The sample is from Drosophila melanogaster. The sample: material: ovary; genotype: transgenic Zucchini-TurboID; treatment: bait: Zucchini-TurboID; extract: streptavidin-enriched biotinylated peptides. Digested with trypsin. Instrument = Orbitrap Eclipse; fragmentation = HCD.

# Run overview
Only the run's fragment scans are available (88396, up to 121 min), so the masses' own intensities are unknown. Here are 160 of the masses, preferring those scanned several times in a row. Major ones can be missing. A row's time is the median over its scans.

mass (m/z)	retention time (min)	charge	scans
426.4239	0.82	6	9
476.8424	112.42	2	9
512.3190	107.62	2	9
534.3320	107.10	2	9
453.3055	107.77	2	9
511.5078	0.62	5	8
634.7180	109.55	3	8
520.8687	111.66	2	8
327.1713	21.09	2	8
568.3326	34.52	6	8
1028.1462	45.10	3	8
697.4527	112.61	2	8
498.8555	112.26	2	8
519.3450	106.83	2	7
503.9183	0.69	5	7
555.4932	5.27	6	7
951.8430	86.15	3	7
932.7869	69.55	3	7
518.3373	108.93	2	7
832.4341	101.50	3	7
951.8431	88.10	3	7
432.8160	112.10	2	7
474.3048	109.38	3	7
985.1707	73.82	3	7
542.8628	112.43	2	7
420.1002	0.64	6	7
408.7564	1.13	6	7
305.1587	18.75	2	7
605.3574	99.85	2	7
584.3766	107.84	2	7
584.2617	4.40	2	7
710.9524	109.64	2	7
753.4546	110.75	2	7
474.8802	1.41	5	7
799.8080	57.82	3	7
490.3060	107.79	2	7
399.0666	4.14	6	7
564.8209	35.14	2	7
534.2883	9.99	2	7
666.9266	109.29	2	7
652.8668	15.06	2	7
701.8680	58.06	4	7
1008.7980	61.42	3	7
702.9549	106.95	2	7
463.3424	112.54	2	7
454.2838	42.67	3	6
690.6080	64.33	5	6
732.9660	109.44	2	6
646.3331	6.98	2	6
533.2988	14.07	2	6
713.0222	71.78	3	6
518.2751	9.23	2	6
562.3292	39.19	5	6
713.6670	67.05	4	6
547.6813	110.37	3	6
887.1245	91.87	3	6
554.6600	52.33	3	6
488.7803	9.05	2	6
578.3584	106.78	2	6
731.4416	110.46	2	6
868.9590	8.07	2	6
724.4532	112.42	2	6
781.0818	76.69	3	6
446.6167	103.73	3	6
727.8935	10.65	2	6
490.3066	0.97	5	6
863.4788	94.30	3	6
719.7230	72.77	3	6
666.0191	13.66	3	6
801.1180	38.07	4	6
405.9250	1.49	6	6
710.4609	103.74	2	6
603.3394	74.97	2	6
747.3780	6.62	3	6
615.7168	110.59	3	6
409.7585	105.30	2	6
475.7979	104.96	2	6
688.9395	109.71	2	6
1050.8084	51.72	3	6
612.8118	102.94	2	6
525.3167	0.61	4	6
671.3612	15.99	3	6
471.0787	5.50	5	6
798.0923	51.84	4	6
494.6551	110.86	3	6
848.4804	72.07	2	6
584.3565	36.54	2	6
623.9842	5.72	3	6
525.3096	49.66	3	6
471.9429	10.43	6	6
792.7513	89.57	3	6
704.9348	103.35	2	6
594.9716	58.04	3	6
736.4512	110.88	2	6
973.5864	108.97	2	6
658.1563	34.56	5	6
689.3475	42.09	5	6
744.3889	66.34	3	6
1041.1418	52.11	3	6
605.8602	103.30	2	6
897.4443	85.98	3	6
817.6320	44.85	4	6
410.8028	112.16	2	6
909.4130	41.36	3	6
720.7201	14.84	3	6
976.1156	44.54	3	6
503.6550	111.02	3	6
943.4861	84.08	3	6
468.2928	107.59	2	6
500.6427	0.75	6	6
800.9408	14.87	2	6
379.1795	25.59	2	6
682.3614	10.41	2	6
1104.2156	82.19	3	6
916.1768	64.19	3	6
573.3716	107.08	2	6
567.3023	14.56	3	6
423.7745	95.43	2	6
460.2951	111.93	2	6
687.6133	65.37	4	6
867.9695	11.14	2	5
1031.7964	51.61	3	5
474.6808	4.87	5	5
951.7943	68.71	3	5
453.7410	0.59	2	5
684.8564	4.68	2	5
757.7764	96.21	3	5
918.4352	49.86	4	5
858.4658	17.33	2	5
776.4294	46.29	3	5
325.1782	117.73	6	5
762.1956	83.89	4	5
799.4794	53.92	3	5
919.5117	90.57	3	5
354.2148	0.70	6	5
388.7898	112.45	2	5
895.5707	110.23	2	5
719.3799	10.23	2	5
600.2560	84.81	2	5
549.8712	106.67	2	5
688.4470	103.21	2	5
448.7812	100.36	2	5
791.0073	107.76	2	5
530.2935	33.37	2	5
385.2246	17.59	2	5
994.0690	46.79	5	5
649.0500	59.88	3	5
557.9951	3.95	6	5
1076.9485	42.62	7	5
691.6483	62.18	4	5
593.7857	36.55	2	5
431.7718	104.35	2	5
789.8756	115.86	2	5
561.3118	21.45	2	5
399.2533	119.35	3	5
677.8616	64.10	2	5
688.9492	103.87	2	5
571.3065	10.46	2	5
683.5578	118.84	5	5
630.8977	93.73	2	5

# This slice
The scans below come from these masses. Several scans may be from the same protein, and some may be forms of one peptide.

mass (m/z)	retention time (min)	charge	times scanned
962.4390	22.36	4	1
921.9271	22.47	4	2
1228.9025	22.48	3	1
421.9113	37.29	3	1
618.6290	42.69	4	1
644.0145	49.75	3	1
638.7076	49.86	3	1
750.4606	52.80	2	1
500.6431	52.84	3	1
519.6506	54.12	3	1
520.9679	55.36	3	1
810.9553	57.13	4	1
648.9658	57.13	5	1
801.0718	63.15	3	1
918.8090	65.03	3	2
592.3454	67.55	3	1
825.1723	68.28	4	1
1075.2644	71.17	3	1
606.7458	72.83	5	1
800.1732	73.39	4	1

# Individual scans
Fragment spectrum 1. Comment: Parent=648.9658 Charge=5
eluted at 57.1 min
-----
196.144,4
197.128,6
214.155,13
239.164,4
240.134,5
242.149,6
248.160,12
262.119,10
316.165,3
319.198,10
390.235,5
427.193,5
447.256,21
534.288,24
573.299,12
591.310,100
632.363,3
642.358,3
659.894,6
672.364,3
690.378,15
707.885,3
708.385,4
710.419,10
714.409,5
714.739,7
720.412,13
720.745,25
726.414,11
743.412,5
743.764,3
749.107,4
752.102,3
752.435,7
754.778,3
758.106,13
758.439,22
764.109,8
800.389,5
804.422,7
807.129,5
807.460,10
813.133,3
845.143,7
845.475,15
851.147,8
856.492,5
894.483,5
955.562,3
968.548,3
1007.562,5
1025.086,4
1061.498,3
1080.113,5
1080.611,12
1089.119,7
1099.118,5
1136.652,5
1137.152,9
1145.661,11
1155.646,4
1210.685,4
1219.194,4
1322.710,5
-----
Potential peptides:
  QILNKYLVEKSDLLVRYTIFNVGSGAATK (prob. 0.90)
Protein: Translocon-associated protein subunit beta (SsRbeta, Q9VUZ0)
Fragment annotation:
-----
196.144,4 <none>
197.128,6 <none>
214.155,13 <a(2)>
239.164,4 <none>
240.134,5 <none>
242.149,6 <b(2)>
248.160,12 <y(2)>
262.119,10 <internal FN>
316.165,3 <none>
319.198,10 <y(3)>
390.235,5 <y(4)>
427.193,5 <none>
447.256,21 <y(5)>
534.288,24 <y(6)>
573.299,12 <y(7)-H2O>
591.310,100 <y(7)>
632.363,3 <none>
642.358,3 <y(18)(3+)>
659.894,6 <none>
672.364,3 <y(8)-H2O>
690.378,15 <y(8)>
707.885,3 <b(12)-NH3(2+)>
708.385,4 <b(12)-NH3(2+) M+1>
710.419,10 <none>
714.409,5 <none>
714.739,7 <none>
720.412,13 <none>
720.745,25 <none>
726.414,11 <b(18)(3+)>
743.412,5 <b(6)-NH3>
743.764,3 <none>
749.107,4 <none>
752.102,3 <none>
752.435,7 <none>
754.778,3 <none>
758.106,13 <none>
758.439,22 <none>
764.109,8 <b(19)(3+)>
800.389,5 <none>
804.422,7 <y(9)>
807.129,5 <none>
807.460,10 <none>
813.133,3 <b(20)(3+)>
845.143,7 <none>
845.475,15 <none>
851.147,8 <b(21)(3+)>
856.492,5 <b(7)-NH3>
894.483,5 <none>
955.562,3 <b(8)-NH3>
968.548,3 <none>
1007.562,5 <none>
1025.086,4 <none>
1061.498,3 <none>
1080.113,5 <b(18)-H2O(2+)>
1080.611,12 <b(18)-NH3(2+)>
1089.119,7 <b(18)(2+)>
1099.118,5 <none>
1136.652,5 <b(19)-H2O(2+)>
1137.152,9 <b(19)-NH3(2+)>
1145.661,11 <b(19)(2+)>
1155.646,4 <none>
1210.685,4 <b(20)-NH3(2+)>
1219.194,4 <b(20)(2+)>
1322.710,5 <y(24)(2+)>
-----

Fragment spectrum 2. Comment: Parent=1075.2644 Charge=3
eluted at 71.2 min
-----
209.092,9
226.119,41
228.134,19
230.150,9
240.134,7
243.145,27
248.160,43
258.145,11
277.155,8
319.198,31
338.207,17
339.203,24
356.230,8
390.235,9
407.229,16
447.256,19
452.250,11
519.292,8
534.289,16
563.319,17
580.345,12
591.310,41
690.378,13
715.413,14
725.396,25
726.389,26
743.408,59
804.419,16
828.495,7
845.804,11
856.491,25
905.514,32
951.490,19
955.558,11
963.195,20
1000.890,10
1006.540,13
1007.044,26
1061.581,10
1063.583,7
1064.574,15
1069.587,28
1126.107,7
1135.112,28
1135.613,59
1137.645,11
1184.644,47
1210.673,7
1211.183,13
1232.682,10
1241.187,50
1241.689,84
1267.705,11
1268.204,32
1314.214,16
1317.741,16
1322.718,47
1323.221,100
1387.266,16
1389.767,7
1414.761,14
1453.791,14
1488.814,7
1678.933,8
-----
Compared with scan 1, the neutral mass is about 17.02 Da lighter. Shared peaks include that scan's y(3), y(4), y(5), y(6), y(7), y(8), y(9) and y(24)(2+). Moved by the same mass, divided by the ion's charge: scan 1's b(20)(2+) to 1210.67.
Potential peptides:
  (pyro)-QILNKYLVEKSDLLVRYTIFNVGSGAATK (prob. 0.99)
Protein: Translocon-associated protein subunit beta (SsRbeta, Q9VUZ0)
Fragment annotation:
-----
209.092,9 <none>
226.119,41 <none>
228.134,19 <internal LN>
230.150,9 <y(2)-H2O>
240.134,7 <internal EK-H2O>
243.145,27 <internal NK>
248.160,43 <y(2)>
258.145,11 <internal EK>
277.155,8 <internal YL>
319.198,31 <y(3)>
338.207,17 <b(3)>
339.203,24 <none>
356.230,8 <internal LNK>
390.235,9 <y(4)>
407.229,16 <none>
447.256,19 <y(5)>
452.250,11 <b(4)>
519.292,8 <internal LNKY>
534.289,16 <y(6)>
563.319,17 <b(5)-NH3>
580.345,12 <b(5)>
591.310,41 <y(7)>
690.378,13 <y(8)>
715.413,14 <a(6)>
725.396,25 <b(6)-H2O>
726.389,26 <none>
743.408,59 <b(6)>
804.419,16 <y(9)>
828.495,7 <a(7)>
845.804,11 <none>
856.491,25 <b(7)>
905.514,32 <y(17)(2+)>
951.490,19 <y(10)>
955.558,11 <b(8)>
963.195,20 <none>
1000.890,10 <none>
1006.540,13 <y(19)(2+)>
1007.044,26 <y(19)(2+) M+1>
1061.581,10 <y(20)-H2O(2+)>
1063.583,7 <none>
1064.574,15 <y(11)>
1069.587,28 <parent-NH3(3+)>
1126.107,7 <y(21)-H2O(2+)>
1135.112,28 <y(21)(2+)>
1135.613,59 <y(21)(2+) M+1>
1137.645,11 <none>
1184.644,47 <y(22)(2+)>
1210.673,7 <b(20)(2+)>
1211.183,13 <b(20)(2+) M+1>
1232.682,10 <y(23)-NH3(2+)>
1241.187,50 <y(23)(2+)>
1241.689,84 <y(23)(2+) M+1>
1267.705,11 <b(21)(2+)>
1268.204,32 <b(21)(2+) M+1>
1314.214,16 <y(24)-NH3(2+)>
1317.741,16 <none>
1322.718,47 <y(24)(2+)>
1323.221,100 <y(24)(2+) M+1>
1387.266,16 <none>
1389.767,7 <none>
1414.761,14 <b(12)>
1453.791,14 <none>
1488.814,7 <b(27)(2+)>
1678.933,8 <y(16)-H2O>
-----

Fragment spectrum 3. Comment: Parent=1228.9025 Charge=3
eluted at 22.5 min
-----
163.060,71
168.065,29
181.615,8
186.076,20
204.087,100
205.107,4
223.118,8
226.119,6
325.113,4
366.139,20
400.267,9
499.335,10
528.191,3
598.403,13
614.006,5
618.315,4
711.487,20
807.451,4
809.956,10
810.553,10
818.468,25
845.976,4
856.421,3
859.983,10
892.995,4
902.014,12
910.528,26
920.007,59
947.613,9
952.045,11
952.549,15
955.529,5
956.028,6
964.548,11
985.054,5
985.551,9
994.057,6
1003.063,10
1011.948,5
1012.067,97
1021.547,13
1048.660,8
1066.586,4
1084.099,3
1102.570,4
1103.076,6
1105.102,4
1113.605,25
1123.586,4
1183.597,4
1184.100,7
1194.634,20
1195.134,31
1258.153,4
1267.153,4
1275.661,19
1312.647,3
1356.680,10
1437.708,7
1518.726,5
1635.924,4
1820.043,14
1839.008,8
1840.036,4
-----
Potential peptides:
  IAPQTN(HexNAc2Hex9)FTHVLVVRPK (prob. 0.90)
Protein: Translocon-associated protein subunit beta (SsRbeta, Q9VUZ0)
Fragment annotation:
-----
163.060,71 <none>
168.065,29 <oxonium HexNAc-2H2O>
181.615,8 <none>
186.076,20 <oxonium HexNAc-H2O>
204.087,100 <oxonium HexNAc>
205.107,4 <none>
223.118,8 <none>
226.119,6 <internal PQ>
325.113,4 <none>
366.139,20 <oxonium HexHexNAc>
400.267,9 <y(3)>
499.335,10 <y(4)>
528.191,3 <oxonium Hex2HexNAc>
598.403,13 <y(5)>
614.006,5 <none>
618.315,4 <none>
711.487,20 <y(6)>
807.451,4 <none>
809.956,10 <y(14)-NH3(2+)>
810.553,10 <y(7)>
818.468,25 <y(14)(2+)>
845.976,4 <none>
856.421,3 <b(8)-NH3>
859.983,10 <none>
892.995,4 <none>
902.014,12 <none>
910.528,26 <Y0(2+)>
920.007,59 <none>
947.613,9 <y(8)>
952.045,11 <none>
952.549,15 <none>
955.529,5 <none>
956.028,6 <none>
964.548,11 <none>
985.054,5 <none>
985.551,9 <none>
994.057,6 <none>
1003.063,10 <none>
1011.948,5 <none>
1012.067,97 <Y1(2+)>
1021.547,13 <none>
1048.660,8 <y(9)>
1066.586,4 <none>
1084.099,3 <none>
1102.570,4 <none>
1103.076,6 <none>
1105.102,4 <none>
1113.605,25 <Y2(2+)>
1123.586,4 <none>
1183.597,4 <none>
1184.100,7 <none>
1194.634,20 <Y3(2+)>
1195.134,31 <Y3(2+) M+1>
1258.153,4 <none>
1267.153,4 <none>
1275.661,19 <Y4(2+)>
1312.647,3 <none>
1356.680,10 <Y5(2+)>
1437.708,7 <none>
1518.726,5 <none>
1635.924,4 <y(14)>
1820.043,14 <Y0>
1839.008,8 <none>
1840.036,4 <none>
-----

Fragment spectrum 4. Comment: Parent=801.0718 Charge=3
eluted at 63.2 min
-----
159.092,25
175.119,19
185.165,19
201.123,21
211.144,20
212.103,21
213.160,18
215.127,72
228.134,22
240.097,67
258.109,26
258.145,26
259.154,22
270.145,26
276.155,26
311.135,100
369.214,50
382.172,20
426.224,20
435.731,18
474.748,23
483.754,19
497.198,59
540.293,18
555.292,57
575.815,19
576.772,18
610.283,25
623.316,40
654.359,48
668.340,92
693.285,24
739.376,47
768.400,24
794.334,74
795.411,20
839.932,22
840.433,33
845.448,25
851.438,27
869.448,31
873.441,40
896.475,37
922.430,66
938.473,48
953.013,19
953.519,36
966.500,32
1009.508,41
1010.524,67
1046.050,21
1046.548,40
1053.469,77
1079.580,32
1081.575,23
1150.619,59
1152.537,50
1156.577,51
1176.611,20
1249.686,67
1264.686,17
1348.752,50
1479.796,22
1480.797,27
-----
Potential peptides: not identified

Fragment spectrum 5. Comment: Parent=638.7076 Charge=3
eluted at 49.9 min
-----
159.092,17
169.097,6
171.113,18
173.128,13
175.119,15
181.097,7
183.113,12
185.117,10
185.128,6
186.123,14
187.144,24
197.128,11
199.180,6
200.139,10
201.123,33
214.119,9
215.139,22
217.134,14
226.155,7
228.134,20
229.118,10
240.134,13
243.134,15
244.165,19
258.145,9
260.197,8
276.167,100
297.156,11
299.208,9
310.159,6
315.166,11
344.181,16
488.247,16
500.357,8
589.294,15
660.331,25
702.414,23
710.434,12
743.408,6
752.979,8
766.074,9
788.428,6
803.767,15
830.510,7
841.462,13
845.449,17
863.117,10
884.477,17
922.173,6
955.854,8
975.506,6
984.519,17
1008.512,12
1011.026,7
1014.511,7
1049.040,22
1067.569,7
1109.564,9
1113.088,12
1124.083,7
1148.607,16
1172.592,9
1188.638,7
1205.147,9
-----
Potential peptides:
  (pyro)-QILNKYLVEKSDLLVR (prob. 0.90)
Protein: Translocon-associated protein subunit beta (SsRbeta, Q9VUZ0)
Fragment annotation:
-----
159.092,17 <none>
169.097,6 <none>
171.113,18 <none>
173.128,13 <none>
175.119,15 <y(1)>
181.097,7 <none>
183.113,12 <none>
185.117,10 <none>
185.128,6 <none>
186.123,14 <none>
187.144,24 <none>
197.128,11 <a(2)>
199.180,6 <none>
200.139,10 <none>
201.123,33 <none>
214.119,9 <none>
215.139,22 <none>
217.134,14 <none>
226.155,7 <none>
228.134,20 <none>
229.118,10 <none>
240.134,13 <none>
243.134,15 <none>
244.165,19 <none>
258.145,9 <none>
260.197,8 <none>
276.167,100 <none>
297.156,11 <none>
299.208,9 <none>
310.159,6 <none>
315.166,11 <none>
344.181,16 <none>
488.247,16 <none>
500.357,8 <y(4)>
589.294,15 <none>
660.331,25 <none>
702.414,23 <y(6)>
710.434,12 <none>
743.408,6 <b(6)>
752.979,8 <none>
766.074,9 <none>
788.428,6 <none>
803.767,15 <none>
830.510,7 <y(7)>
841.462,13 <none>
845.449,17 <none>
863.117,10 <none>
884.477,17 <none>
922.173,6 <none>
955.854,8 <none>
975.506,6 <none>
984.519,17 <none>
1008.512,12 <none>
1011.026,7 <none>
1014.511,7 <none>
1049.040,22 <none>
1067.569,7 <b(9)-NH3>
1109.564,9 <none>
1113.088,12 <none>
1124.083,7 <none>
1148.607,16 <none>
1172.592,9 <none>
1188.638,7 <none>
1205.147,9 <none>
-----

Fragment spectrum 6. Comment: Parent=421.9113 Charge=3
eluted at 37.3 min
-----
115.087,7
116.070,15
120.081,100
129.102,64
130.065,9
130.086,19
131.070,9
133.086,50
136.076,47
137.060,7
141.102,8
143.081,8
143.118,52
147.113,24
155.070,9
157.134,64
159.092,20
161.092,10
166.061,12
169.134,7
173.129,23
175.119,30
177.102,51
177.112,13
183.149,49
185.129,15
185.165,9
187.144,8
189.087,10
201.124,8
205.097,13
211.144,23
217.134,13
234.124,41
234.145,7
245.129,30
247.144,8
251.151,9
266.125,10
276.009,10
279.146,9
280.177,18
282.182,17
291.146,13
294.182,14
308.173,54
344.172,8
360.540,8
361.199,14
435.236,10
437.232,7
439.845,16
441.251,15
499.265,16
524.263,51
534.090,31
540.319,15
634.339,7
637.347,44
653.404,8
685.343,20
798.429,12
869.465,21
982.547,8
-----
Potential peptides:
  AIPLALWHQSK (prob. 0.99)
Protein: Translocon-associated protein subunit beta (SsRbeta, Q9VUZ0)
Fragment annotation:
-----
115.087,7 <none>
116.070,15 <none>
120.081,100 <none>
129.102,64 <y(1)-H2O>
130.065,9 <none>
130.086,19 <y(1)-NH3>
131.070,9 <none>
133.086,50 <none>
136.076,47 <none>
137.060,7 <none>
141.102,8 <none>
143.081,8 <none>
143.118,52 <none>
147.113,24 <y(1)>
155.070,9 <none>
157.134,64 <a(2)>
159.092,20 <imm. W>
161.092,10 <none>
166.061,12 <none>
169.134,7 <none>
173.129,23 <none>
175.119,30 <none>
177.102,51 <none>
177.112,13 <none>
183.149,49 <none>
185.129,15 <b(2)>
185.165,9 <none>
187.144,8 <none>
189.087,10 <none>
201.124,8 <none>
205.097,13 <none>
211.144,23 <none>
217.134,13 <none>
234.124,41 <none>
234.145,7 <y(2)>
245.129,30 <none>
247.144,8 <none>
251.151,9 <none>
266.125,10 <none>
276.009,10 <none>
279.146,9 <none>
280.177,18 <none>
282.182,17 <b(3)>
291.146,13 <none>
294.182,14 <none>
308.173,54 <none>
344.172,8 <none>
360.540,8 <y(9)(3+)>
361.199,14 <none>
435.236,10 <y(7)(2+)>
437.232,7 <none>
439.845,16 <none>
441.251,15 <none>
499.265,16 <y(4)>
524.263,51 <none>
534.090,31 <none>
540.319,15 <none>
634.339,7 <none>
637.347,44 <none>
653.404,8 <none>
685.343,20 <y(5)>
798.429,12 <y(6)>
869.465,21 <y(7)>
982.547,8 <y(8)>
-----

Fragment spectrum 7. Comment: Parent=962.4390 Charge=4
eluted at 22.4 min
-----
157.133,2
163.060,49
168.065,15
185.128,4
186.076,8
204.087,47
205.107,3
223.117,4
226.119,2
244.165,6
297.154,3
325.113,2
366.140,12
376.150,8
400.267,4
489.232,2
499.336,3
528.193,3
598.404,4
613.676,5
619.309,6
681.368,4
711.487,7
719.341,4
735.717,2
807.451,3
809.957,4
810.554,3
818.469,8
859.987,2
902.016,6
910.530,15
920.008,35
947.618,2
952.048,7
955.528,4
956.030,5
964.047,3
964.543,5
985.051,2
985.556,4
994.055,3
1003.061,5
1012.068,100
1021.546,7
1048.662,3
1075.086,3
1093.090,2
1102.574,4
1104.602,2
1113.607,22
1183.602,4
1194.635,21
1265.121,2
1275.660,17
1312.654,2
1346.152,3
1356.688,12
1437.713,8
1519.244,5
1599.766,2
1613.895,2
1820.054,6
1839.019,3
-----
Potential peptides:
  IAPQTN(HexNAc2Hex10)FTHVLVVRPK (prob. 0.90)
Protein: Translocon-associated protein subunit beta (SsRbeta, Q9VUZ0)
Fragment annotation:
-----
157.133,2 <a(2)>
163.060,49 <none>
168.065,15 <oxonium HexNAc-2H2O>
185.128,4 <b(2)>
186.076,8 <oxonium HexNAc-H2O>
204.087,47 <oxonium HexNAc>
205.107,3 <none>
223.117,4 <none>
226.119,2 <internal PQ>
244.165,6 <y(2)>
297.154,3 <internal APQ>
325.113,2 <none>
366.140,12 <oxonium HexHexNAc>
376.150,8 <none>
400.267,4 <y(3)>
489.232,2 <none>
499.336,3 <y(4)>
528.193,3 <oxonium Hex2HexNAc>
598.404,4 <y(5)>
613.676,5 <none>
619.309,6 <none>
681.368,4 <none>
711.487,7 <y(6)>
719.341,4 <none>
735.717,2 <none>
807.451,3 <none>
809.957,4 <y(14)-NH3(2+)>
810.554,3 <y(7)>
818.469,8 <y(14)(2+)>
859.987,2 <none>
902.016,6 <none>
910.530,15 <Y0(2+)>
920.008,35 <none>
947.618,2 <y(8)>
952.048,7 <none>
955.528,4 <none>
956.030,5 <none>
964.047,3 <none>
964.543,5 <none>
985.051,2 <none>
985.556,4 <none>
994.055,3 <none>
1003.061,5 <none>
1012.068,100 <Y1(2+)>
1021.546,7 <none>
1048.662,3 <y(9)>
1075.086,3 <none>
1093.090,2 <none>
1102.574,4 <none>
1104.602,2 <none>
1113.607,22 <Y2(2+)>
1183.602,4 <none>
1194.635,21 <Y3(2+)>
1265.121,2 <none>
1275.660,17 <Y4(2+)>
1312.654,2 <none>
1346.152,3 <none>
1356.688,12 <Y5(2+)>
1437.713,8 <none>
1519.244,5 <none>
1599.766,2 <none>
1613.895,2 <none>
1820.054,6 <Y0>
1839.019,3 <none>
-----

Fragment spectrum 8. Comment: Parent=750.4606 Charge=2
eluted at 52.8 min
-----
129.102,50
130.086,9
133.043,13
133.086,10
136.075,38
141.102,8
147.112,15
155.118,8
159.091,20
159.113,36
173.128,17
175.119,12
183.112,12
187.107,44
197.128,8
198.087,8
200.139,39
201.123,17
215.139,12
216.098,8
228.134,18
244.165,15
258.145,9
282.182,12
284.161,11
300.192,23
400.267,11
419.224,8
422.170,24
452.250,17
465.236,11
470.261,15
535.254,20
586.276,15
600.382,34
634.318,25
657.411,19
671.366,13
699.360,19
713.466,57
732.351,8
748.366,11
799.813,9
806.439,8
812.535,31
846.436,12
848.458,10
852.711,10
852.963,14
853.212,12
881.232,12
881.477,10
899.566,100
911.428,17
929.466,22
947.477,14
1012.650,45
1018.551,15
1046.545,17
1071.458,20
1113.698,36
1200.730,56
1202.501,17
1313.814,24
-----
Potential peptides:
  SVLSTLSVLSIRPK (prob. 0.99)
Protein: Protein LTV1 homolog (LTV1, Q7KN79)
Fragment annotation:
-----
129.102,50 <y(1)-H2O>
130.086,9 <y(1)-NH3>
133.043,13 <none>
133.086,10 <none>
136.075,38 <none>
141.102,8 <none>
147.112,15 <y(1)>
155.118,8 <none>
159.091,20 <none>
159.113,36 <a(2)>
173.128,17 <internal LS-CO>
175.119,12 <none>
183.112,12 <internal LS-H2O>
187.107,44 <b(2)>
197.128,8 <internal TL-H2O>
198.087,8 <none>
200.139,39 <none>
201.123,17 <internal LS>
215.139,12 <internal TL>
216.098,8 <none>
228.134,18 <none>
244.165,15 <y(2)>
258.145,9 <none>
282.182,12 <b(3)-H2O>
284.161,11 <none>
300.192,23 <b(3)>
400.267,11 <y(3)>
419.224,8 <none>
422.170,24 <none>
452.250,17 <none>
465.236,11 <none>
470.261,15 <b(5)-H2O>
535.254,20 <none>
586.276,15 <none>
600.382,34 <y(5)>
634.318,25 <none>
657.411,19 <y(12)(2+)>
671.366,13 <none>
699.360,19 <none>
713.466,57 <y(6)>
732.351,8 <none>
748.366,11 <none>
799.813,9 <none>
806.439,8 <none>
812.535,31 <y(7)>
846.436,12 <none>
848.458,10 <none>
852.711,10 <none>
852.963,14 <none>
853.212,12 <none>
881.232,12 <none>
881.477,10 <none>
899.566,100 <y(8)>
911.428,17 <none>
929.466,22 <none>
947.477,14 <none>
1012.650,45 <y(9)>
1018.551,15 <none>
1046.545,17 <none>
1071.458,20 <none>
1113.698,36 <y(10)>
1200.730,56 <y(11)>
1202.501,17 <none>
1313.814,24 <y(12)>
-----

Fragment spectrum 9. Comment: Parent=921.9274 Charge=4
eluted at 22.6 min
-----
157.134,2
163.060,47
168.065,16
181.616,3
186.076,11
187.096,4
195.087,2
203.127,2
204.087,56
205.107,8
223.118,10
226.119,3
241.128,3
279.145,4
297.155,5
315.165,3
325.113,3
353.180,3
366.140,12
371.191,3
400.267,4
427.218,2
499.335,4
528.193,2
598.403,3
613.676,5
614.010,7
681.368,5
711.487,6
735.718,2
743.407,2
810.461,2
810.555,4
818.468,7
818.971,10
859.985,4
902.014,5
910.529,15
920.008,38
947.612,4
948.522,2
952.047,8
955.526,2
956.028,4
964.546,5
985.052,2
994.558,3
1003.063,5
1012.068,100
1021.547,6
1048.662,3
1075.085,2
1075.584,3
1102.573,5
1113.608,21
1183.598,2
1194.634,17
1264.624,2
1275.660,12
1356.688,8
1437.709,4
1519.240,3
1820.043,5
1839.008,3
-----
Potential peptides:
  IAPQTN(HexNAc2Hex9)FTHVLVVRPK (prob. 0.90)
Protein: Translocon-associated protein subunit beta (SsRbeta, Q9VUZ0)
Fragment annotation:
-----
157.134,2 <a(2)>
163.060,47 <none>
168.065,16 <oxonium HexNAc-2H2O>
181.616,3 <none>
186.076,11 <oxonium HexNAc-H2O>
187.096,4 <none>
195.087,2 <none>
203.127,2 <none>
204.087,56 <oxonium HexNAc>
205.107,8 <none>
223.118,10 <none>
226.119,3 <internal PQ>
241.128,3 <none>
279.145,4 <none>
297.155,5 <internal APQ>
315.165,3 <none>
325.113,3 <none>
353.180,3 <none>
366.140,12 <oxonium HexHexNAc>
371.191,3 <none>
400.267,4 <y(3)>
427.218,2 <none>
499.335,4 <y(4)>
528.193,2 <oxonium Hex2HexNAc>
598.403,3 <y(5)>
613.676,5 <none>
614.010,7 <none>
681.368,5 <none>
711.487,6 <y(6)>
735.718,2 <none>
743.407,2 <none>
810.461,2 <none>
810.555,4 <y(7)>
818.468,7 <y(14)(2+)>
818.971,10 <y(14)(2+) M+1>
859.985,4 <none>
902.014,5 <none>
910.529,15 <Y0(2+)>
920.008,38 <none>
947.612,4 <y(8)>
948.522,2 <none>
952.047,8 <none>
955.526,2 <none>
956.028,4 <none>
964.546,5 <none>
985.052,2 <none>
994.558,3 <none>
1003.063,5 <none>
1012.068,100 <Y1(2+)>
1021.547,6 <none>
1048.662,3 <y(9)>
1075.085,2 <none>
1075.584,3 <none>
1102.573,5 <none>
1113.608,21 <Y2(2+)>
1183.598,2 <none>
1194.634,17 <Y3(2+)>
1264.624,2 <none>
1275.660,12 <Y4(2+)>
1356.688,8 <Y5(2+)>
1437.709,4 <none>
1519.240,3 <none>
1820.043,5 <Y0>
1839.008,3 <none>
-----

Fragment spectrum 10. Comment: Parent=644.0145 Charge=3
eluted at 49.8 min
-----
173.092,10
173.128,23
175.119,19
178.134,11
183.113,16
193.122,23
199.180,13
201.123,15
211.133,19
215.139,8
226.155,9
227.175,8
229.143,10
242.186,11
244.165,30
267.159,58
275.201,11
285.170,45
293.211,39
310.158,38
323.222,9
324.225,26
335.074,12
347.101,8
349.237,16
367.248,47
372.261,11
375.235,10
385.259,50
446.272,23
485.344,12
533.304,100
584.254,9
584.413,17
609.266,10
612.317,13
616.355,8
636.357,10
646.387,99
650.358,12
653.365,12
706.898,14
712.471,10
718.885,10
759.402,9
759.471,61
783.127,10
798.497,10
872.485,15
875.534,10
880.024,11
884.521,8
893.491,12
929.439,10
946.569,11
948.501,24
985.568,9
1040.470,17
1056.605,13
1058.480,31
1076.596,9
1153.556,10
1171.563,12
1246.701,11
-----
Potential peptides:
  SLGK(bio)TTDEILLSATVR (prob. 0.85)
Protein: Sorting nexin 6, isoform B (Snx6, M9NDI3)
Fragment annotation:
-----
173.092,10 <internal AT>
173.128,23 <a(2)>
175.119,19 <y(1)>
178.134,11 <none>
183.113,16 <b(2)-H2O>
193.122,23 <none>
199.180,13 <internal IL-CO>
201.123,15 <b(2)>
211.133,19 <none>
215.139,8 <none>
226.155,9 <none>
227.175,8 <internal IL>
229.143,10 <none>
242.186,11 <none>
244.165,30 <none>
267.159,58 <none>
275.201,11 <none>
285.170,45 <none>
293.211,39 <none>
310.158,38 <none>
323.222,9 <none>
324.225,26 <none>
335.074,12 <none>
347.101,8 <none>
349.237,16 <none>
367.248,47 <none>
372.261,11 <none>
375.235,10 <y(3)>
385.259,50 <none>
446.272,23 <y(4)>
485.344,12 <none>
533.304,100 <y(5)>
584.254,9 <none>
584.413,17 <none>
609.266,10 <none>
612.317,13 <b(4)>
616.355,8 <none>
636.357,10 <none>
646.387,99 <y(6)>
650.358,12 <none>
653.365,12 <none>
706.898,14 <none>
712.471,10 <none>
718.885,10 <none>
759.402,9 <none>
759.471,61 <y(7)>
783.127,10 <none>
798.497,10 <none>
872.485,15 <none>
875.534,10 <none>
880.024,11 <none>
884.521,8 <none>
893.491,12 <none>
929.439,10 <b(7)>
946.569,11 <none>
948.501,24 <none>
985.568,9 <none>
1040.470,17 <b(8)-H2O>
1056.605,13 <none>
1058.480,31 <b(8)>
1076.596,9 <none>
1153.556,10 <b(9)-H2O>
1171.563,12 <b(9)>
1246.701,11 <none>
-----

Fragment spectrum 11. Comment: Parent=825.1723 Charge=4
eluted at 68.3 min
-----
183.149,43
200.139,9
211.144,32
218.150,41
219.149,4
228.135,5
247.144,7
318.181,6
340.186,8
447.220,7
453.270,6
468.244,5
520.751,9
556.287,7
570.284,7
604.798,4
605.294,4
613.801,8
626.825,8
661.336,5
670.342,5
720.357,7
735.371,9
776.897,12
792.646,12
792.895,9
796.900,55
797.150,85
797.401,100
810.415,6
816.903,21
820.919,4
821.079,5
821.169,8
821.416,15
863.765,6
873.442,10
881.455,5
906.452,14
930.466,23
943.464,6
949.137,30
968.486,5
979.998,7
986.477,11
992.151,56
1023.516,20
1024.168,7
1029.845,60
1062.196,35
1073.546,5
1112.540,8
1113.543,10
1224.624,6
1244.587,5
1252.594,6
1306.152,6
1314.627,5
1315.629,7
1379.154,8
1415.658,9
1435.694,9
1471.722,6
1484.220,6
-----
Potential peptides:
  LPLEQQQRC(cam)VSVNLYSVLREFYQGGDAK (prob. 0.99)
Protein: tRNA (adenine(58)-N(1))-methyltransferase non-catalytic subunit TRM6 (Trmt6, Q8MS69)
Fragment annotation:
-----
183.149,43 <a(2)>
200.139,9 <y(2)-H2O>
211.144,32 <b(2)>
218.150,41 <y(2)>
219.149,4 <none>
228.135,5 <internal NL>
247.144,7 <none>
318.181,6 <none>
340.186,8 <internal PLE>
447.220,7 <y(5)>
453.270,6 <b(4)>
468.244,5 <internal PLEQ>
520.751,9 <none>
556.287,7 <none>
570.284,7 <none>
604.798,4 <none>
605.294,4 <none>
613.801,8 <none>
626.825,8 <b(10)(2+)>
661.336,5 <b(11)-H2O(2+)>
670.342,5 <b(11)(2+)>
720.357,7 <none>
735.371,9 <y(13)(2+)>
776.897,12 <b(13)(2+)>
792.646,12 <none>
792.895,9 <none>
796.900,55 <y(27)(4+)>
797.150,85 <y(27)(4+) M+1>
797.401,100 <y(27)(4+) M+2>
810.415,6 <none>
816.903,21 <y(14)(2+)>
820.919,4 <parent-NH3(4+)>
821.079,5 <y(21)(3+)>
821.169,8 <parent-NH3(4+) M+1>
821.416,15 <parent-NH3(4+) M+2>
863.765,6 <y(22)(3+)>
873.442,10 <y(15)(2+)>
881.455,5 <none>
906.452,14 <y(23)(3+)>
930.466,23 <y(16)(2+)>
943.464,6 <none>
949.137,30 <y(24)(3+)>
968.486,5 <none>
979.998,7 <y(17)(2+)>
986.477,11 <none>
992.151,56 <y(25)(3+)>
1023.516,20 <y(18)(2+)>
1024.168,7 <none>
1029.845,60 <y(26)(3+)>
1062.196,35 <y(27)(3+)>
1073.546,5 <none>
1112.540,8 <none>
1113.543,10 <none>
1224.624,6 <none>
1244.587,5 <none>
1252.594,6 <none>
1306.152,6 <none>
1314.627,5 <none>
1315.629,7 <none>
1379.154,8 <none>
1415.658,9 <none>
1435.694,9 <none>
1471.722,6 <none>
1484.220,6 <none>
-----

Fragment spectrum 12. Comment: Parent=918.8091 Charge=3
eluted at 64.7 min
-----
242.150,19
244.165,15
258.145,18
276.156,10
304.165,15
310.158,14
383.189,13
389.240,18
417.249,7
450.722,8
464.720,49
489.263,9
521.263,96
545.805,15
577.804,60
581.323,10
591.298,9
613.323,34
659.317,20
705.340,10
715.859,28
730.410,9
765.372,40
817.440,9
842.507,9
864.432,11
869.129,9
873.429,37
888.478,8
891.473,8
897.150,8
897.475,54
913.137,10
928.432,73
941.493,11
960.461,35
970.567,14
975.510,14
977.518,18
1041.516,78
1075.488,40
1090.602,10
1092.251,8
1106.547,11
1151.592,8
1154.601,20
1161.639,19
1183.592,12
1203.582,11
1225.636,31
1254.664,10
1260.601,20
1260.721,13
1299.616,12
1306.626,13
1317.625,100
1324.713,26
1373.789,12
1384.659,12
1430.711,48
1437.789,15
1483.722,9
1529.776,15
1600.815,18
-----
Potential peptides: unidentified

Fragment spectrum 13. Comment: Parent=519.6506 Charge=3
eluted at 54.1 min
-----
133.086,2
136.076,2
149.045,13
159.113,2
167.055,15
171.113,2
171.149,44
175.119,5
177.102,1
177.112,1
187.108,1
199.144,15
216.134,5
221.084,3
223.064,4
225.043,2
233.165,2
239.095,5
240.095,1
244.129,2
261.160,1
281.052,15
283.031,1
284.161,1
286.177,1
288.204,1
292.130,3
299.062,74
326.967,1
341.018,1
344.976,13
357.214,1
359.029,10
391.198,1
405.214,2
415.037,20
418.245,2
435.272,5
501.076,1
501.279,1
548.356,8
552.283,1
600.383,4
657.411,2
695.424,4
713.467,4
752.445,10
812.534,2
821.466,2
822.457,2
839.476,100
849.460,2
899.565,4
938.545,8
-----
Potential peptides:
  (cam)-SVLSTLSVLSIRPK (prob. 0.35)
Protein: Protein LTV1 homolog (LTV1, Q7KN79), if the peptide is right
Fragment annotation:
-----
133.086,2 <none>
136.076,2 <none>
149.045,13 <none>
159.113,2 <none>
167.055,15 <none>
171.113,2 <none>
171.149,44 <none>
175.119,5 <none>
177.102,1 <none>
177.112,1 <none>
187.108,1 <none>
199.144,15 <none>
216.134,5 <a(2)>
221.084,3 <none>
223.064,4 <none>
225.043,2 <none>
233.165,2 <none>
239.095,5 <none>
240.095,1 <none>
244.129,2 <b(2)>
261.160,1 <none>
281.052,15 <none>
283.031,1 <none>
284.161,1 <none>
286.177,1 <none>
288.204,1 <none>
292.130,3 <none>
299.062,74 <none>
326.967,1 <none>
341.018,1 <none>
344.976,13 <none>
357.214,1 <b(3)>
359.029,10 <none>
391.198,1 <none>
405.214,2 <none>
415.037,20 <none>
418.245,2 <none>
435.272,5 <none>
501.076,1 <none>
501.279,1 <none>
548.356,8 <none>
552.283,1 <none>
600.383,4 <y(5)>
657.411,2 <y(12)(2+)>
695.424,4 <none>
713.467,4 <y(6)>
752.445,10 <none>
812.534,2 <y(7)>
821.466,2 <none>
822.457,2 <none>
839.476,100 <none>
849.460,2 <none>
899.565,4 <y(8)>
938.545,8 <none>
-----

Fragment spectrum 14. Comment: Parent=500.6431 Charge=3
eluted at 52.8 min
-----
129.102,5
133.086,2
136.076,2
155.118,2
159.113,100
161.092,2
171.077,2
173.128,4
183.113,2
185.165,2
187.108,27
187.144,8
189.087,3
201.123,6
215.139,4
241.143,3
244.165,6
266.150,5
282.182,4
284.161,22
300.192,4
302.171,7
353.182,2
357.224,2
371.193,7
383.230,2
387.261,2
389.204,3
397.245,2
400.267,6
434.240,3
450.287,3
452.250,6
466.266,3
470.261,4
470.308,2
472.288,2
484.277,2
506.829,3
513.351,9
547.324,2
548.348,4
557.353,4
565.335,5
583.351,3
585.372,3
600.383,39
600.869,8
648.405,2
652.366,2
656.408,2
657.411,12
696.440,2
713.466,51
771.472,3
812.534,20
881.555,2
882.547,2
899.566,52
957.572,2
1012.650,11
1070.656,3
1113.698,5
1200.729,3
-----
Same neutral mass as scan 8, in a different charge state and at about the same time. Recurring here: scan 8's y(5), y(6), y(7), y(8), y(9), y(10), y(11) and y(12)(2+).
Potential peptides:
  SVLSTLSVLSIRPK (prob. 0.99)
Protein: Protein LTV1 homolog (LTV1, Q7KN79)
Fragment annotation:
-----
129.102,5 <y(1)-H2O>
133.086,2 <none>
136.076,2 <none>
155.118,2 <none>
159.113,100 <a(2)>
161.092,2 <internal ST-CO>
171.077,2 <internal ST-H2O>
173.128,4 <internal LS-CO>
183.113,2 <internal LS-H2O>
185.165,2 <none>
187.108,27 <b(2)>
187.144,8 <internal TL-CO>
189.087,3 <internal ST>
201.123,6 <internal LS>
215.139,4 <internal TL>
241.143,3 <none>
244.165,6 <y(2)>
266.150,5 <none>
282.182,4 <b(3)-H2O>
284.161,22 <internal LST-H2O>
300.192,4 <b(3)>
302.171,7 <internal LST>
353.182,2 <none>
357.224,2 <internal SIR>
371.193,7 <none>
383.230,2 <none>
387.261,2 <none>
389.204,3 <internal STLS>
397.245,2 <none>
400.267,6 <y(3)>
434.240,3 <none>
450.287,3 <y(8)(2+)>
452.250,6 <none>
466.266,3 <none>
470.261,4 <b(5)-H2O>
470.308,2 <internal LSIR>
472.288,2 <none>
484.277,2 <none>
506.829,3 <y(9)(2+)>
513.351,9 <y(4)>
547.324,2 <none>
548.348,4 <y(10)-H2O(2+)>
557.353,4 <y(10)(2+)>
565.335,5 <none>
583.351,3 <b(6)-H2O>
585.372,3 <none>
600.383,39 <y(5)>
600.869,8 <y(11)(2+)>
648.405,2 <y(12)-H2O(2+)>
652.366,2 <none>
656.408,2 <none>
657.411,12 <y(12)(2+)>
696.440,2 <y(6)-NH3>
713.466,51 <y(6)>
771.472,3 <none>
812.534,20 <y(7)>
881.555,2 <y(8)-H2O>
882.547,2 <y(8)-NH3>
899.566,52 <y(8)>
957.572,2 <none>
1012.650,11 <y(9)>
1070.656,3 <none>
1113.698,5 <y(10)>
1200.729,3 <y(11)>
-----

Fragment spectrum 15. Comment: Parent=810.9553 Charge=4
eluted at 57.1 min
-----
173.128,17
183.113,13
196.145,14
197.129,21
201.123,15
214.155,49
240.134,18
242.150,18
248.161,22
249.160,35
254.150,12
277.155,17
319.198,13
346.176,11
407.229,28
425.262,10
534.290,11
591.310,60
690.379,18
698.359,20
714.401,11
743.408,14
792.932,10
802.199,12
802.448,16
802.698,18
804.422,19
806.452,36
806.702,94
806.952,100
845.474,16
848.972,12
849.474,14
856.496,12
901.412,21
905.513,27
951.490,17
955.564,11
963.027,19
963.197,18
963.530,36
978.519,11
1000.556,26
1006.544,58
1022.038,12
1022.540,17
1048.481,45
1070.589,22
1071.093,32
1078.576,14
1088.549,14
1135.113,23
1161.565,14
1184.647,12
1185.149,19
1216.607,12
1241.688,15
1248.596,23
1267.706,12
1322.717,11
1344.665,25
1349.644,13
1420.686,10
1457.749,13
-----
Same neutral mass as scan 1, at another charge and at about the same time. Recurring here: that scan's b(2), y(2), y(3), y(6), y(7), y(8), y(9) and y(24)(2+).
Potential peptides:
  QILNKYLVEKSDLLVRYTIFNVGSGAATK (prob. 0.99)
Protein: Translocon-associated protein subunit beta (SsRbeta, Q9VUZ0)
Fragment annotation:
-----
173.128,17 <none>
183.113,13 <none>
196.145,14 <none>
197.129,21 <none>
201.123,15 <none>
214.155,49 <a(2)>
240.134,18 <none>
242.150,18 <b(2)>
248.161,22 <y(2)>
249.160,35 <internal YL-CO>
254.150,12 <none>
277.155,17 <internal YL>
319.198,13 <y(3)>
346.176,11 <none>
407.229,28 <none>
425.262,10 <none>
534.290,11 <y(6)>
591.310,60 <y(7)>
690.379,18 <y(8)>
698.359,20 <none>
714.401,11 <none>
743.408,14 <b(6)-NH3>
792.932,10 <none>
802.199,12 <none>
802.448,16 <none>
802.698,18 <none>
804.422,19 <y(9)>
806.452,36 <parent-H2O(4+)>
806.702,94 <parent-NH3(4+)>
806.952,100 <parent-NH3(4+) M+1>
845.474,16 <none>
848.972,12 <y(16)(2+)>
849.474,14 <y(16)(2+) M+1>
856.496,12 <b(7)-NH3>
901.412,21 <none>
905.513,27 <y(17)(2+)>
951.490,17 <y(10)>
955.564,11 <b(8)-NH3>
963.027,19 <y(18)(2+)>
963.197,18 <none>
963.530,36 <y(18)(2+) M+1>
978.519,11 <none>
1000.556,26 <y(27)(3+)>
1006.544,58 <y(19)(2+)>
1022.038,12 <none>
1022.540,17 <none>
1048.481,45 <none>
1070.589,22 <y(20)(2+)>
1071.093,32 <y(20)(2+) M+1>
1078.576,14 <none>
1088.549,14 <none>
1135.113,23 <y(21)(2+)>
1161.565,14 <none>
1184.647,12 <y(22)(2+)>
1185.149,19 <y(22)(2+) M+1>
1216.607,12 <none>
1241.688,15 <none>
1248.596,23 <none>
1267.706,12 <b(21)-NH3(2+)>
1322.717,11 <y(24)(2+)>
1344.665,25 <none>
1349.644,13 <none>
1420.686,10 <none>
1457.749,13 <none>
-----
Likely co-fragmented peptide: ISATSIFFESMPYK [z=2] - b(2) (201.12); y(3) (407.23); y(7) (901.41); y(8) (1048.48); y(9) (1161.57); y(10) (1248.60); y(11) (1349.64); y(12) (1420.69)

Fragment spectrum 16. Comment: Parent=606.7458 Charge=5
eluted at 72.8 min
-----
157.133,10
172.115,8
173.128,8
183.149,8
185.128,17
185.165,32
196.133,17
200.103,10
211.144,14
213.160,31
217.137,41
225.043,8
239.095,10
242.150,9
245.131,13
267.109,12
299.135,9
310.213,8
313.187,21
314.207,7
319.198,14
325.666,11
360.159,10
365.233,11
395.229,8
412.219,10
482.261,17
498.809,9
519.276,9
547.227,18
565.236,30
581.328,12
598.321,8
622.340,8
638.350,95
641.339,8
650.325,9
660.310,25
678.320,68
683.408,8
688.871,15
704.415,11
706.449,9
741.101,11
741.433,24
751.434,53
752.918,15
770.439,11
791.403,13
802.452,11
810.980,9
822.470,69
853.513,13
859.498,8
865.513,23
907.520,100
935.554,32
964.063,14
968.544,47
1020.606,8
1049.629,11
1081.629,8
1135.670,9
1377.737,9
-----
Potential peptides:
  EHPSNILQALLPLVKPSRPVVVFSTC(cam)K (prob. 0.90)
Protein: tRNA (adenine(58)-N(1))-methyltransferase non-catalytic subunit TRM6 (Trmt6, Q8MS69)
Fragment annotation:
-----
157.133,10 <none>
172.115,8 <none>
173.128,8 <none>
183.149,8 <none>
185.128,17 <none>
185.165,32 <none>
196.133,17 <none>
200.103,10 <none>
211.144,14 <none>
213.160,31 <none>
217.137,41 <none>
225.043,8 <none>
239.095,10 <none>
242.150,9 <none>
245.131,13 <none>
267.109,12 <b(2)>
299.135,9 <internal PSN>
310.213,8 <internal PLV>
313.187,21 <internal LQA>
314.207,7 <none>
319.198,14 <none>
325.666,11 <none>
360.159,10 <none>
365.233,11 <none>
395.229,8 <none>
412.219,10 <internal PSNI>
482.261,17 <none>
498.809,9 <none>
519.276,9 <none>
547.227,18 <b(5)-H2O>
565.236,30 <b(5)>
581.328,12 <none>
598.321,8 <none>
622.340,8 <none>
638.350,95 <none>
641.339,8 <none>
650.325,9 <a(6)>
660.310,25 <b(6)-H2O>
678.320,68 <b(6)>
683.408,8 <none>
688.871,15 <y(12)(2+)>
704.415,11 <y(19)(3+)>
706.449,9 <none>
741.101,11 <none>
741.433,24 <none>
751.434,53 <none>
752.918,15 <y(13)(2+)>
770.439,11 <none>
791.403,13 <b(7)>
802.452,11 <y(14)(2+)>
810.980,9 <none>
822.470,69 <none>
853.513,13 <none>
859.498,8 <none>
865.513,23 <none>
907.520,100 <y(16)(2+)>
935.554,32 <none>
964.063,14 <y(17)(2+)>
968.544,47 <none>
1020.606,8 <y(18)(2+)>
1049.629,11 <none>
1081.629,8 <none>
1135.670,9 <none>
1377.737,9 <none>
-----
Likely co-fragmented peptide: VLTAAGGLSLLALGVYTAK [z=3] - b(2) (213.16); b(3) (314.21); y(3) (319.20); y(4) (482.26); y(5) (581.33); y(6) (638.35); b(8) (683.41); y(7) (751.43); b(9) (770.44); y(8) (822.47); y(9) (935.55); y(11) (1135.67)

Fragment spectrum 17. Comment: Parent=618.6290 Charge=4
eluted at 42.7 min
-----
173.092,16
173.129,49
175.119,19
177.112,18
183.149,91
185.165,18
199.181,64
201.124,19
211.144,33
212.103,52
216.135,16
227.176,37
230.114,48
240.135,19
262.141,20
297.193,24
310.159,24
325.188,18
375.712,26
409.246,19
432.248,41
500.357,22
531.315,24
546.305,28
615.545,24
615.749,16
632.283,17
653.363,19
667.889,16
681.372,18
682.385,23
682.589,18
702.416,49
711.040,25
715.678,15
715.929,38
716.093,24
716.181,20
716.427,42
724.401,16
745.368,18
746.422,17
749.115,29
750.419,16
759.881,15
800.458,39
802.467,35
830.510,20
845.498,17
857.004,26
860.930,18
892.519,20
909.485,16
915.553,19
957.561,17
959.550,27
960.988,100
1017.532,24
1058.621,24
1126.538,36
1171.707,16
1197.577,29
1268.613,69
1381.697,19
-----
Relative to scan 5, the neutral mass is about 557.39 Da heavier. Recurring here: scan 5's y(1), y(4), y(6) and y(7).
Potential peptides:
  LLVSKQILNKYLVEKSDLLVR (prob. 0.99)
Protein: Translocon-associated protein subunit beta (SsRbeta, Q9VUZ0)
Fragment annotation:
-----
173.092,16 <none>
173.129,49 <none>
175.119,19 <y(1)>
177.112,18 <none>
183.149,91 <none>
185.165,18 <none>
199.181,64 <a(2)>
201.124,19 <none>
211.144,33 <none>
212.103,52 <none>
216.135,16 <none>
227.176,37 <b(2)>
230.114,48 <none>
240.135,19 <none>
262.141,20 <none>
297.193,24 <none>
310.159,24 <none>
325.188,18 <none>
375.712,26 <none>
409.246,19 <none>
432.248,41 <none>
500.357,22 <y(4)>
531.315,24 <none>
546.305,28 <none>
615.545,24 <none>
615.749,16 <none>
632.283,17 <none>
653.363,19 <none>
667.889,16 <y(11)(2+)>
681.372,18 <none>
682.385,23 <none>
682.589,18 <none>
702.416,49 <y(6)>
711.040,25 <none>
715.678,15 <none>
715.929,38 <none>
716.093,24 <y(18)(3+)>
716.181,20 <none>
716.427,42 <y(18)(3+) M+1>
724.401,16 <none>
745.368,18 <none>
746.422,17 <none>
749.115,29 <y(19)(3+)>
750.419,16 <none>
759.881,15 <none>
800.458,39 <none>
802.467,35 <none>
830.510,20 <y(7)>
845.498,17 <y(14)(2+)>
857.004,26 <none>
860.930,18 <none>
892.519,20 <none>
909.485,16 <none>
915.553,19 <none>
957.561,17 <y(16)-NH3(2+)>
959.550,27 <y(8)>
960.988,100 <none>
1017.532,24 <none>
1058.621,24 <y(9)>
1126.538,36 <none>
1171.707,16 <y(10)>
1197.577,29 <none>
1268.613,69 <none>
1381.697,19 <none>
-----
Likely co-fragmented peptide: AASLPISLTTHIAAGC(cam)YTVHYVK [z=4] - b(3) (230.11); y(3) (409.25); y(4) (546.31); y(6) (746.42); y(7) (909.49); y(9) (1126.54); y(10) (1197.58); y(11) (1268.61); y(12) (1381.70)

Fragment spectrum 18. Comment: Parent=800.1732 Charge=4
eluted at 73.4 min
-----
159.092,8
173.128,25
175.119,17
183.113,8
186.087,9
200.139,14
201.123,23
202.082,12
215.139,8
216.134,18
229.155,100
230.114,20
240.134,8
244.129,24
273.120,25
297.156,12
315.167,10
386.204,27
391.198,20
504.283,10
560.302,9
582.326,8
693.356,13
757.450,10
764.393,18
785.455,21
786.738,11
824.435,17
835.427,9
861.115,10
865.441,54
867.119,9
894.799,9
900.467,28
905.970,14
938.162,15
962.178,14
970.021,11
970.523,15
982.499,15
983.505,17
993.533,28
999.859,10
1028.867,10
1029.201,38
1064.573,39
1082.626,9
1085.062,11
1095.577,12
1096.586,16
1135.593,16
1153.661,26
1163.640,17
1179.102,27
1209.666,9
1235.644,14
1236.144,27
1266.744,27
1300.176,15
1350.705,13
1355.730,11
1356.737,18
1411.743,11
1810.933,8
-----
Potential peptides:
  ISNALTQLSTTEKGNVETFVAKTAEIFER (prob. 0.99)
Protein: Sorting nexin 6, isoform B (Snx6, M9NDI3)
Fragment annotation:
-----
159.092,8 <none>
173.128,25 <a(2)>
175.119,17 <y(1)>
183.113,8 <b(2)-H2O>
186.087,9 <internal NA>
200.139,14 <internal AK>
201.123,23 <b(2)>
202.082,12 <internal SN>
215.139,8 <internal LT>
216.134,18 <none>
229.155,100 <none>
230.114,20 <internal TQ>
240.134,8 <none>
244.129,24 <none>
273.120,25 <internal SNA>
297.156,12 <b(3)-H2O>
315.167,10 <b(3)>
386.204,27 <b(4)>
391.198,20 <none>
504.283,10 <none>
560.302,9 <none>
582.326,8 <y(10)(2+)>
693.356,13 <y(5)>
757.450,10 <none>
764.393,18 <y(6)>
785.455,21 <none>
786.738,11 <none>
824.435,17 <none>
835.427,9 <none>
861.115,10 <none>
865.441,54 <y(7)>
867.119,9 <none>
894.799,9 <none>
900.467,28 <y(24)(3+)>
905.970,14 <y(16)(2+)>
938.162,15 <y(25)(3+)>
962.178,14 <none>
970.021,11 <y(17)(2+)>
970.523,15 <y(17)(2+) M+1>
982.499,15 <none>
983.505,17 <none>
993.533,28 <y(8)>
999.859,10 <y(27)(3+)>
1028.867,10 <y(28)(3+)>
1029.201,38 <none>
1064.573,39 <y(9)>
1082.626,9 <none>
1085.062,11 <y(19)(2+)>
1095.577,12 <none>
1096.586,16 <none>
1135.593,16 <y(20)(2+)>
1153.661,26 <none>
1163.640,17 <y(10)>
1179.102,27 <y(21)(2+)>
1209.666,9 <none>
1235.644,14 <y(22)(2+)>
1236.144,27 <y(22)(2+) M+1>
1266.744,27 <none>
1300.176,15 <none>
1350.705,13 <none>
1355.730,11 <none>
1356.737,18 <none>
1411.743,11 <none>
1810.933,8 <y(16)>
-----

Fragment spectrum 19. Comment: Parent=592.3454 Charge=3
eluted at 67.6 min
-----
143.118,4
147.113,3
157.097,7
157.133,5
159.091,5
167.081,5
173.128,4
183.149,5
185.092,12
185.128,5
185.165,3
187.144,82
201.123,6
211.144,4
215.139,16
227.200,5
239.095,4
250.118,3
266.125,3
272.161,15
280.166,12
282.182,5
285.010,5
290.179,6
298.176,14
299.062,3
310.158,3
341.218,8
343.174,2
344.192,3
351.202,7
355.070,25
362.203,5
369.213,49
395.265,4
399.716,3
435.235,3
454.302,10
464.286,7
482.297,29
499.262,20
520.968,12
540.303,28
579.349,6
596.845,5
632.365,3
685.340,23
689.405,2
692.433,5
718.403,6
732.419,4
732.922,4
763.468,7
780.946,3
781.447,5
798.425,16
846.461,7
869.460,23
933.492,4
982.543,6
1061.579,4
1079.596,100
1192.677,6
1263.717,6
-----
Against scan 6, this peptide measures about 511.30 Da heavier. Recurring here: that scan's y(1), y(4), y(5), y(6), y(7), y(7)(2+) and y(8).
Potential peptides:
  TLPSLAIPLALWHQSK (prob. 0.99)
Protein: Translocon-associated protein subunit beta (SsRbeta, Q9VUZ0)
Fragment annotation:
-----
143.118,4 <none>
147.113,3 <y(1)>
157.097,7 <internal PS-CO>
157.133,5 <internal LA-CO>
159.091,5 <imm. W>
167.081,5 <internal PS-H2O>
173.128,4 <internal SL-CO>
183.149,5 <internal LP-CO>
185.092,12 <internal PS>
185.128,5 <internal LA>
185.165,3 <none>
187.144,82 <a(2)>
201.123,6 <internal SL>
211.144,4 <internal LP>
215.139,16 <b(2)>
227.200,5 <none>
239.095,4 <none>
250.118,3 <none>
266.125,3 <internal HQ>
272.161,15 <internal SLA>
280.166,12 <internal LPS-H2O>
282.182,5 <internal AIP>
285.010,5 <none>
290.179,6 <none>
298.176,14 <internal LPS>
299.062,3 <none>
310.158,3 <none>
341.218,8 <none>
343.174,2 <y(5)(2+)>
344.192,3 <y(3)-H2O>
351.202,7 <none>
355.070,25 <none>
362.203,5 <y(3)>
369.213,49 <internal PSLA>
395.265,4 <internal LAIP>
399.716,3 <y(6)(2+)>
435.235,3 <y(7)(2+)>
454.302,10 <none>
464.286,7 <none>
482.297,29 <internal PSLAI>
499.262,20 <y(4)>
520.968,12 <y(14)(3+)>
540.303,28 <y(9)(2+)>
579.349,6 <internal PSLAIP>
596.845,5 <y(10)(2+)>
632.365,3 <y(11)(2+)>
685.340,23 <y(5)>
689.405,2 <none>
692.433,5 <none>
718.403,6 <internal PLALWH>
732.419,4 <y(13)(2+)>
732.922,4 <y(13)(2+) M+1>
763.468,7 <none>
780.946,3 <y(14)(2+)>
781.447,5 <y(14)(2+) M+1>
798.425,16 <y(6)>
846.461,7 <none>
869.460,23 <y(7)>
933.492,4 <none>
982.543,6 <y(8)>
1061.579,4 <y(9)-H2O>
1079.596,100 <y(9)>
1192.677,6 <y(10)>
1263.717,6 <y(11)>
-----

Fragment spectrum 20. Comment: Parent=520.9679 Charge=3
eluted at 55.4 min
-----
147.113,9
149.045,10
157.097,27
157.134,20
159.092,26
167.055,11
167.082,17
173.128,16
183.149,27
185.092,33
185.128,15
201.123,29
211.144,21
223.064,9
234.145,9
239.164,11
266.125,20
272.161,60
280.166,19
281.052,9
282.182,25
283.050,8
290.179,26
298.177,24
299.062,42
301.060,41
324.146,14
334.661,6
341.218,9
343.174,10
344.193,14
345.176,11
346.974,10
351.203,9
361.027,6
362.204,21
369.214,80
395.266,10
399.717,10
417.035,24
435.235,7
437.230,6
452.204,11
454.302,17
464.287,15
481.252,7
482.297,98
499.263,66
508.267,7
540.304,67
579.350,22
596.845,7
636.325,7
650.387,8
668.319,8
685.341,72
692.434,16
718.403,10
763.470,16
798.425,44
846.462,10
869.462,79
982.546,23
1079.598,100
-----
Relative to scan 19, this peptide measures about 214.13 Da lighter. Recurring here: scan 19's y(6), y(6)(2+), y(7), y(7)(2+), y(8), y(9), y(9)(2+) and y(10)(2+).
Potential peptides:
  PSLAIPLALWHQSK (prob. 0.99)
Protein: Translocon-associated protein subunit beta (SsRbeta, Q9VUZ0)
Fragment annotation:
-----
147.113,9 <y(1)>
149.045,10 <none>
157.097,27 <a(2)>
157.134,20 <internal LA-CO>
159.092,26 <imm. W>
167.055,11 <none>
167.082,17 <b(2)-H2O>
173.128,16 <internal SL-CO>
183.149,27 <internal IP-CO>
185.092,33 <b(2)>
185.128,15 <internal LA>
201.123,29 <internal SL>
211.144,21 <internal IP>
223.064,9 <none>
234.145,9 <y(2)>
239.164,11 <none>
266.125,20 <internal HQ>
272.161,60 <internal SLA>
280.166,19 <b(3)-H2O>
281.052,9 <none>
282.182,25 <internal AIP>
283.050,8 <none>
290.179,26 <none>
298.177,24 <b(3)>
299.062,42 <none>
301.060,41 <none>
324.146,14 <internal WH>
334.661,6 <y(5)-NH3(2+)>
341.218,9 <a(4)>
343.174,10 <y(5)(2+)>
344.193,14 <y(3)-H2O>
345.176,11 <y(3)-NH3>
346.974,10 <none>
351.203,9 <b(4)-H2O>
361.027,6 <none>
362.204,21 <y(3)>
369.214,80 <b(4)>
395.266,10 <internal LAIP>
399.717,10 <y(6)(2+)>
417.035,24 <none>
435.235,7 <y(7)(2+)>
437.230,6 <internal LWH>
452.204,11 <internal WHQ>
454.302,17 <a(5)>
464.287,15 <b(5)-H2O>
481.252,7 <y(4)-H2O>
482.297,98 <b(5)>
499.263,66 <y(4)>
508.267,7 <internal ALWH>
540.304,67 <y(9)(2+)>
579.350,22 <b(6)>
596.845,7 <y(10)(2+)>
636.325,7 <none>
650.387,8 <none>
668.319,8 <y(5)-NH3>
685.341,72 <y(5)>
692.434,16 <b(7)>
718.403,10 <internal PLALWH>
763.470,16 <b(8)>
798.425,44 <y(6)>
846.462,10 <none>
869.462,79 <y(7)>
982.546,23 <y(8)>
1079.598,100 <y(9)>
-----

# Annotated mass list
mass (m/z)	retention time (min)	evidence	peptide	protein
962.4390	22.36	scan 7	IAPQTN(HexNAc2Hex10)FTHVLVVRPK	SsRbeta
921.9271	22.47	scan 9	IAPQTN(HexNAc2Hex9)FTHVLVVRPK	SsRbeta
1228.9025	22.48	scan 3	IAPQTN(HexNAc2Hex9)FTHVLVVRPK	SsRbeta
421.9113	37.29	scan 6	AIPLALWHQSK	SsRbeta
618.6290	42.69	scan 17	LLVSKQILNKYLVEKSDLLVR	SsRbeta
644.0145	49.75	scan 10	SLGK(bio)TTDEILLSATVR	Snx6
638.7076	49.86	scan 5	(pyro)-QILNKYLVEKSDLLVR	SsRbeta
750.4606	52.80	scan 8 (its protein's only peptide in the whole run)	SVLSTLSVLSIRPK	LTV1 (rests on one peptide)
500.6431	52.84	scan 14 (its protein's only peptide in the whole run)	SVLSTLSVLSIRPK	LTV1 (rests on one peptide)
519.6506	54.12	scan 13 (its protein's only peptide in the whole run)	(cam)-SVLSTLSVLSIRPK (only a guess)	LTV1, if the peptide is right (rests on one peptide)
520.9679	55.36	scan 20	PSLAIPLALWHQSK	SsRbeta
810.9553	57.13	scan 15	QILNKYLVEKSDLLVRYTIFNVGSGAATK	SsRbeta
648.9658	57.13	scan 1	QILNKYLVEKSDLLVRYTIFNVGSGAATK	SsRbeta
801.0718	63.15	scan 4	unassigned	-
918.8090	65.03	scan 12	unassigned	-
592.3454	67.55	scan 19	TLPSLAIPLALWHQSK	SsRbeta
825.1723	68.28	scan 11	LPLEQQQRC(cam)VSVNLYSVLREFYQGGDAK	Trmt6
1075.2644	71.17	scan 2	(pyro)-QILNKYLVEKSDLLVRYTIFNVGSGAATK	SsRbeta
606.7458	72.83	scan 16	EHPSNILQALLPLVKPSRPVVVFSTC(cam)K	Trmt6
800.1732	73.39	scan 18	ISNALTQLSTTEKGNVETFVAKTAEIFER	Snx6

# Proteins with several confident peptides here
- Scans 1, 2, 3, 5, 6, 7, 9, 15, 17, 19 and 20: 7 peptides of Translocon-associated protein subunit beta (SsRbeta, Q9VUZ0). These scans cover residues 28-61, 88-103 and 163-178 of its 190 residues.
- Scans 10 and 18: 2 peptides of Sorting nexin 6, isoform B (Snx6, M9NDI3). These scans cover residues 232-247 and 291-319 of its 455 residues.
- Scans 11 and 16: 2 peptides of tRNA (adenine(58)-N(1))-methyltransferase non-catalytic subunit TRM6 (Trmt6, Q8MS69). These scans cover residues 256-283 and 362-388 of its 444 residues.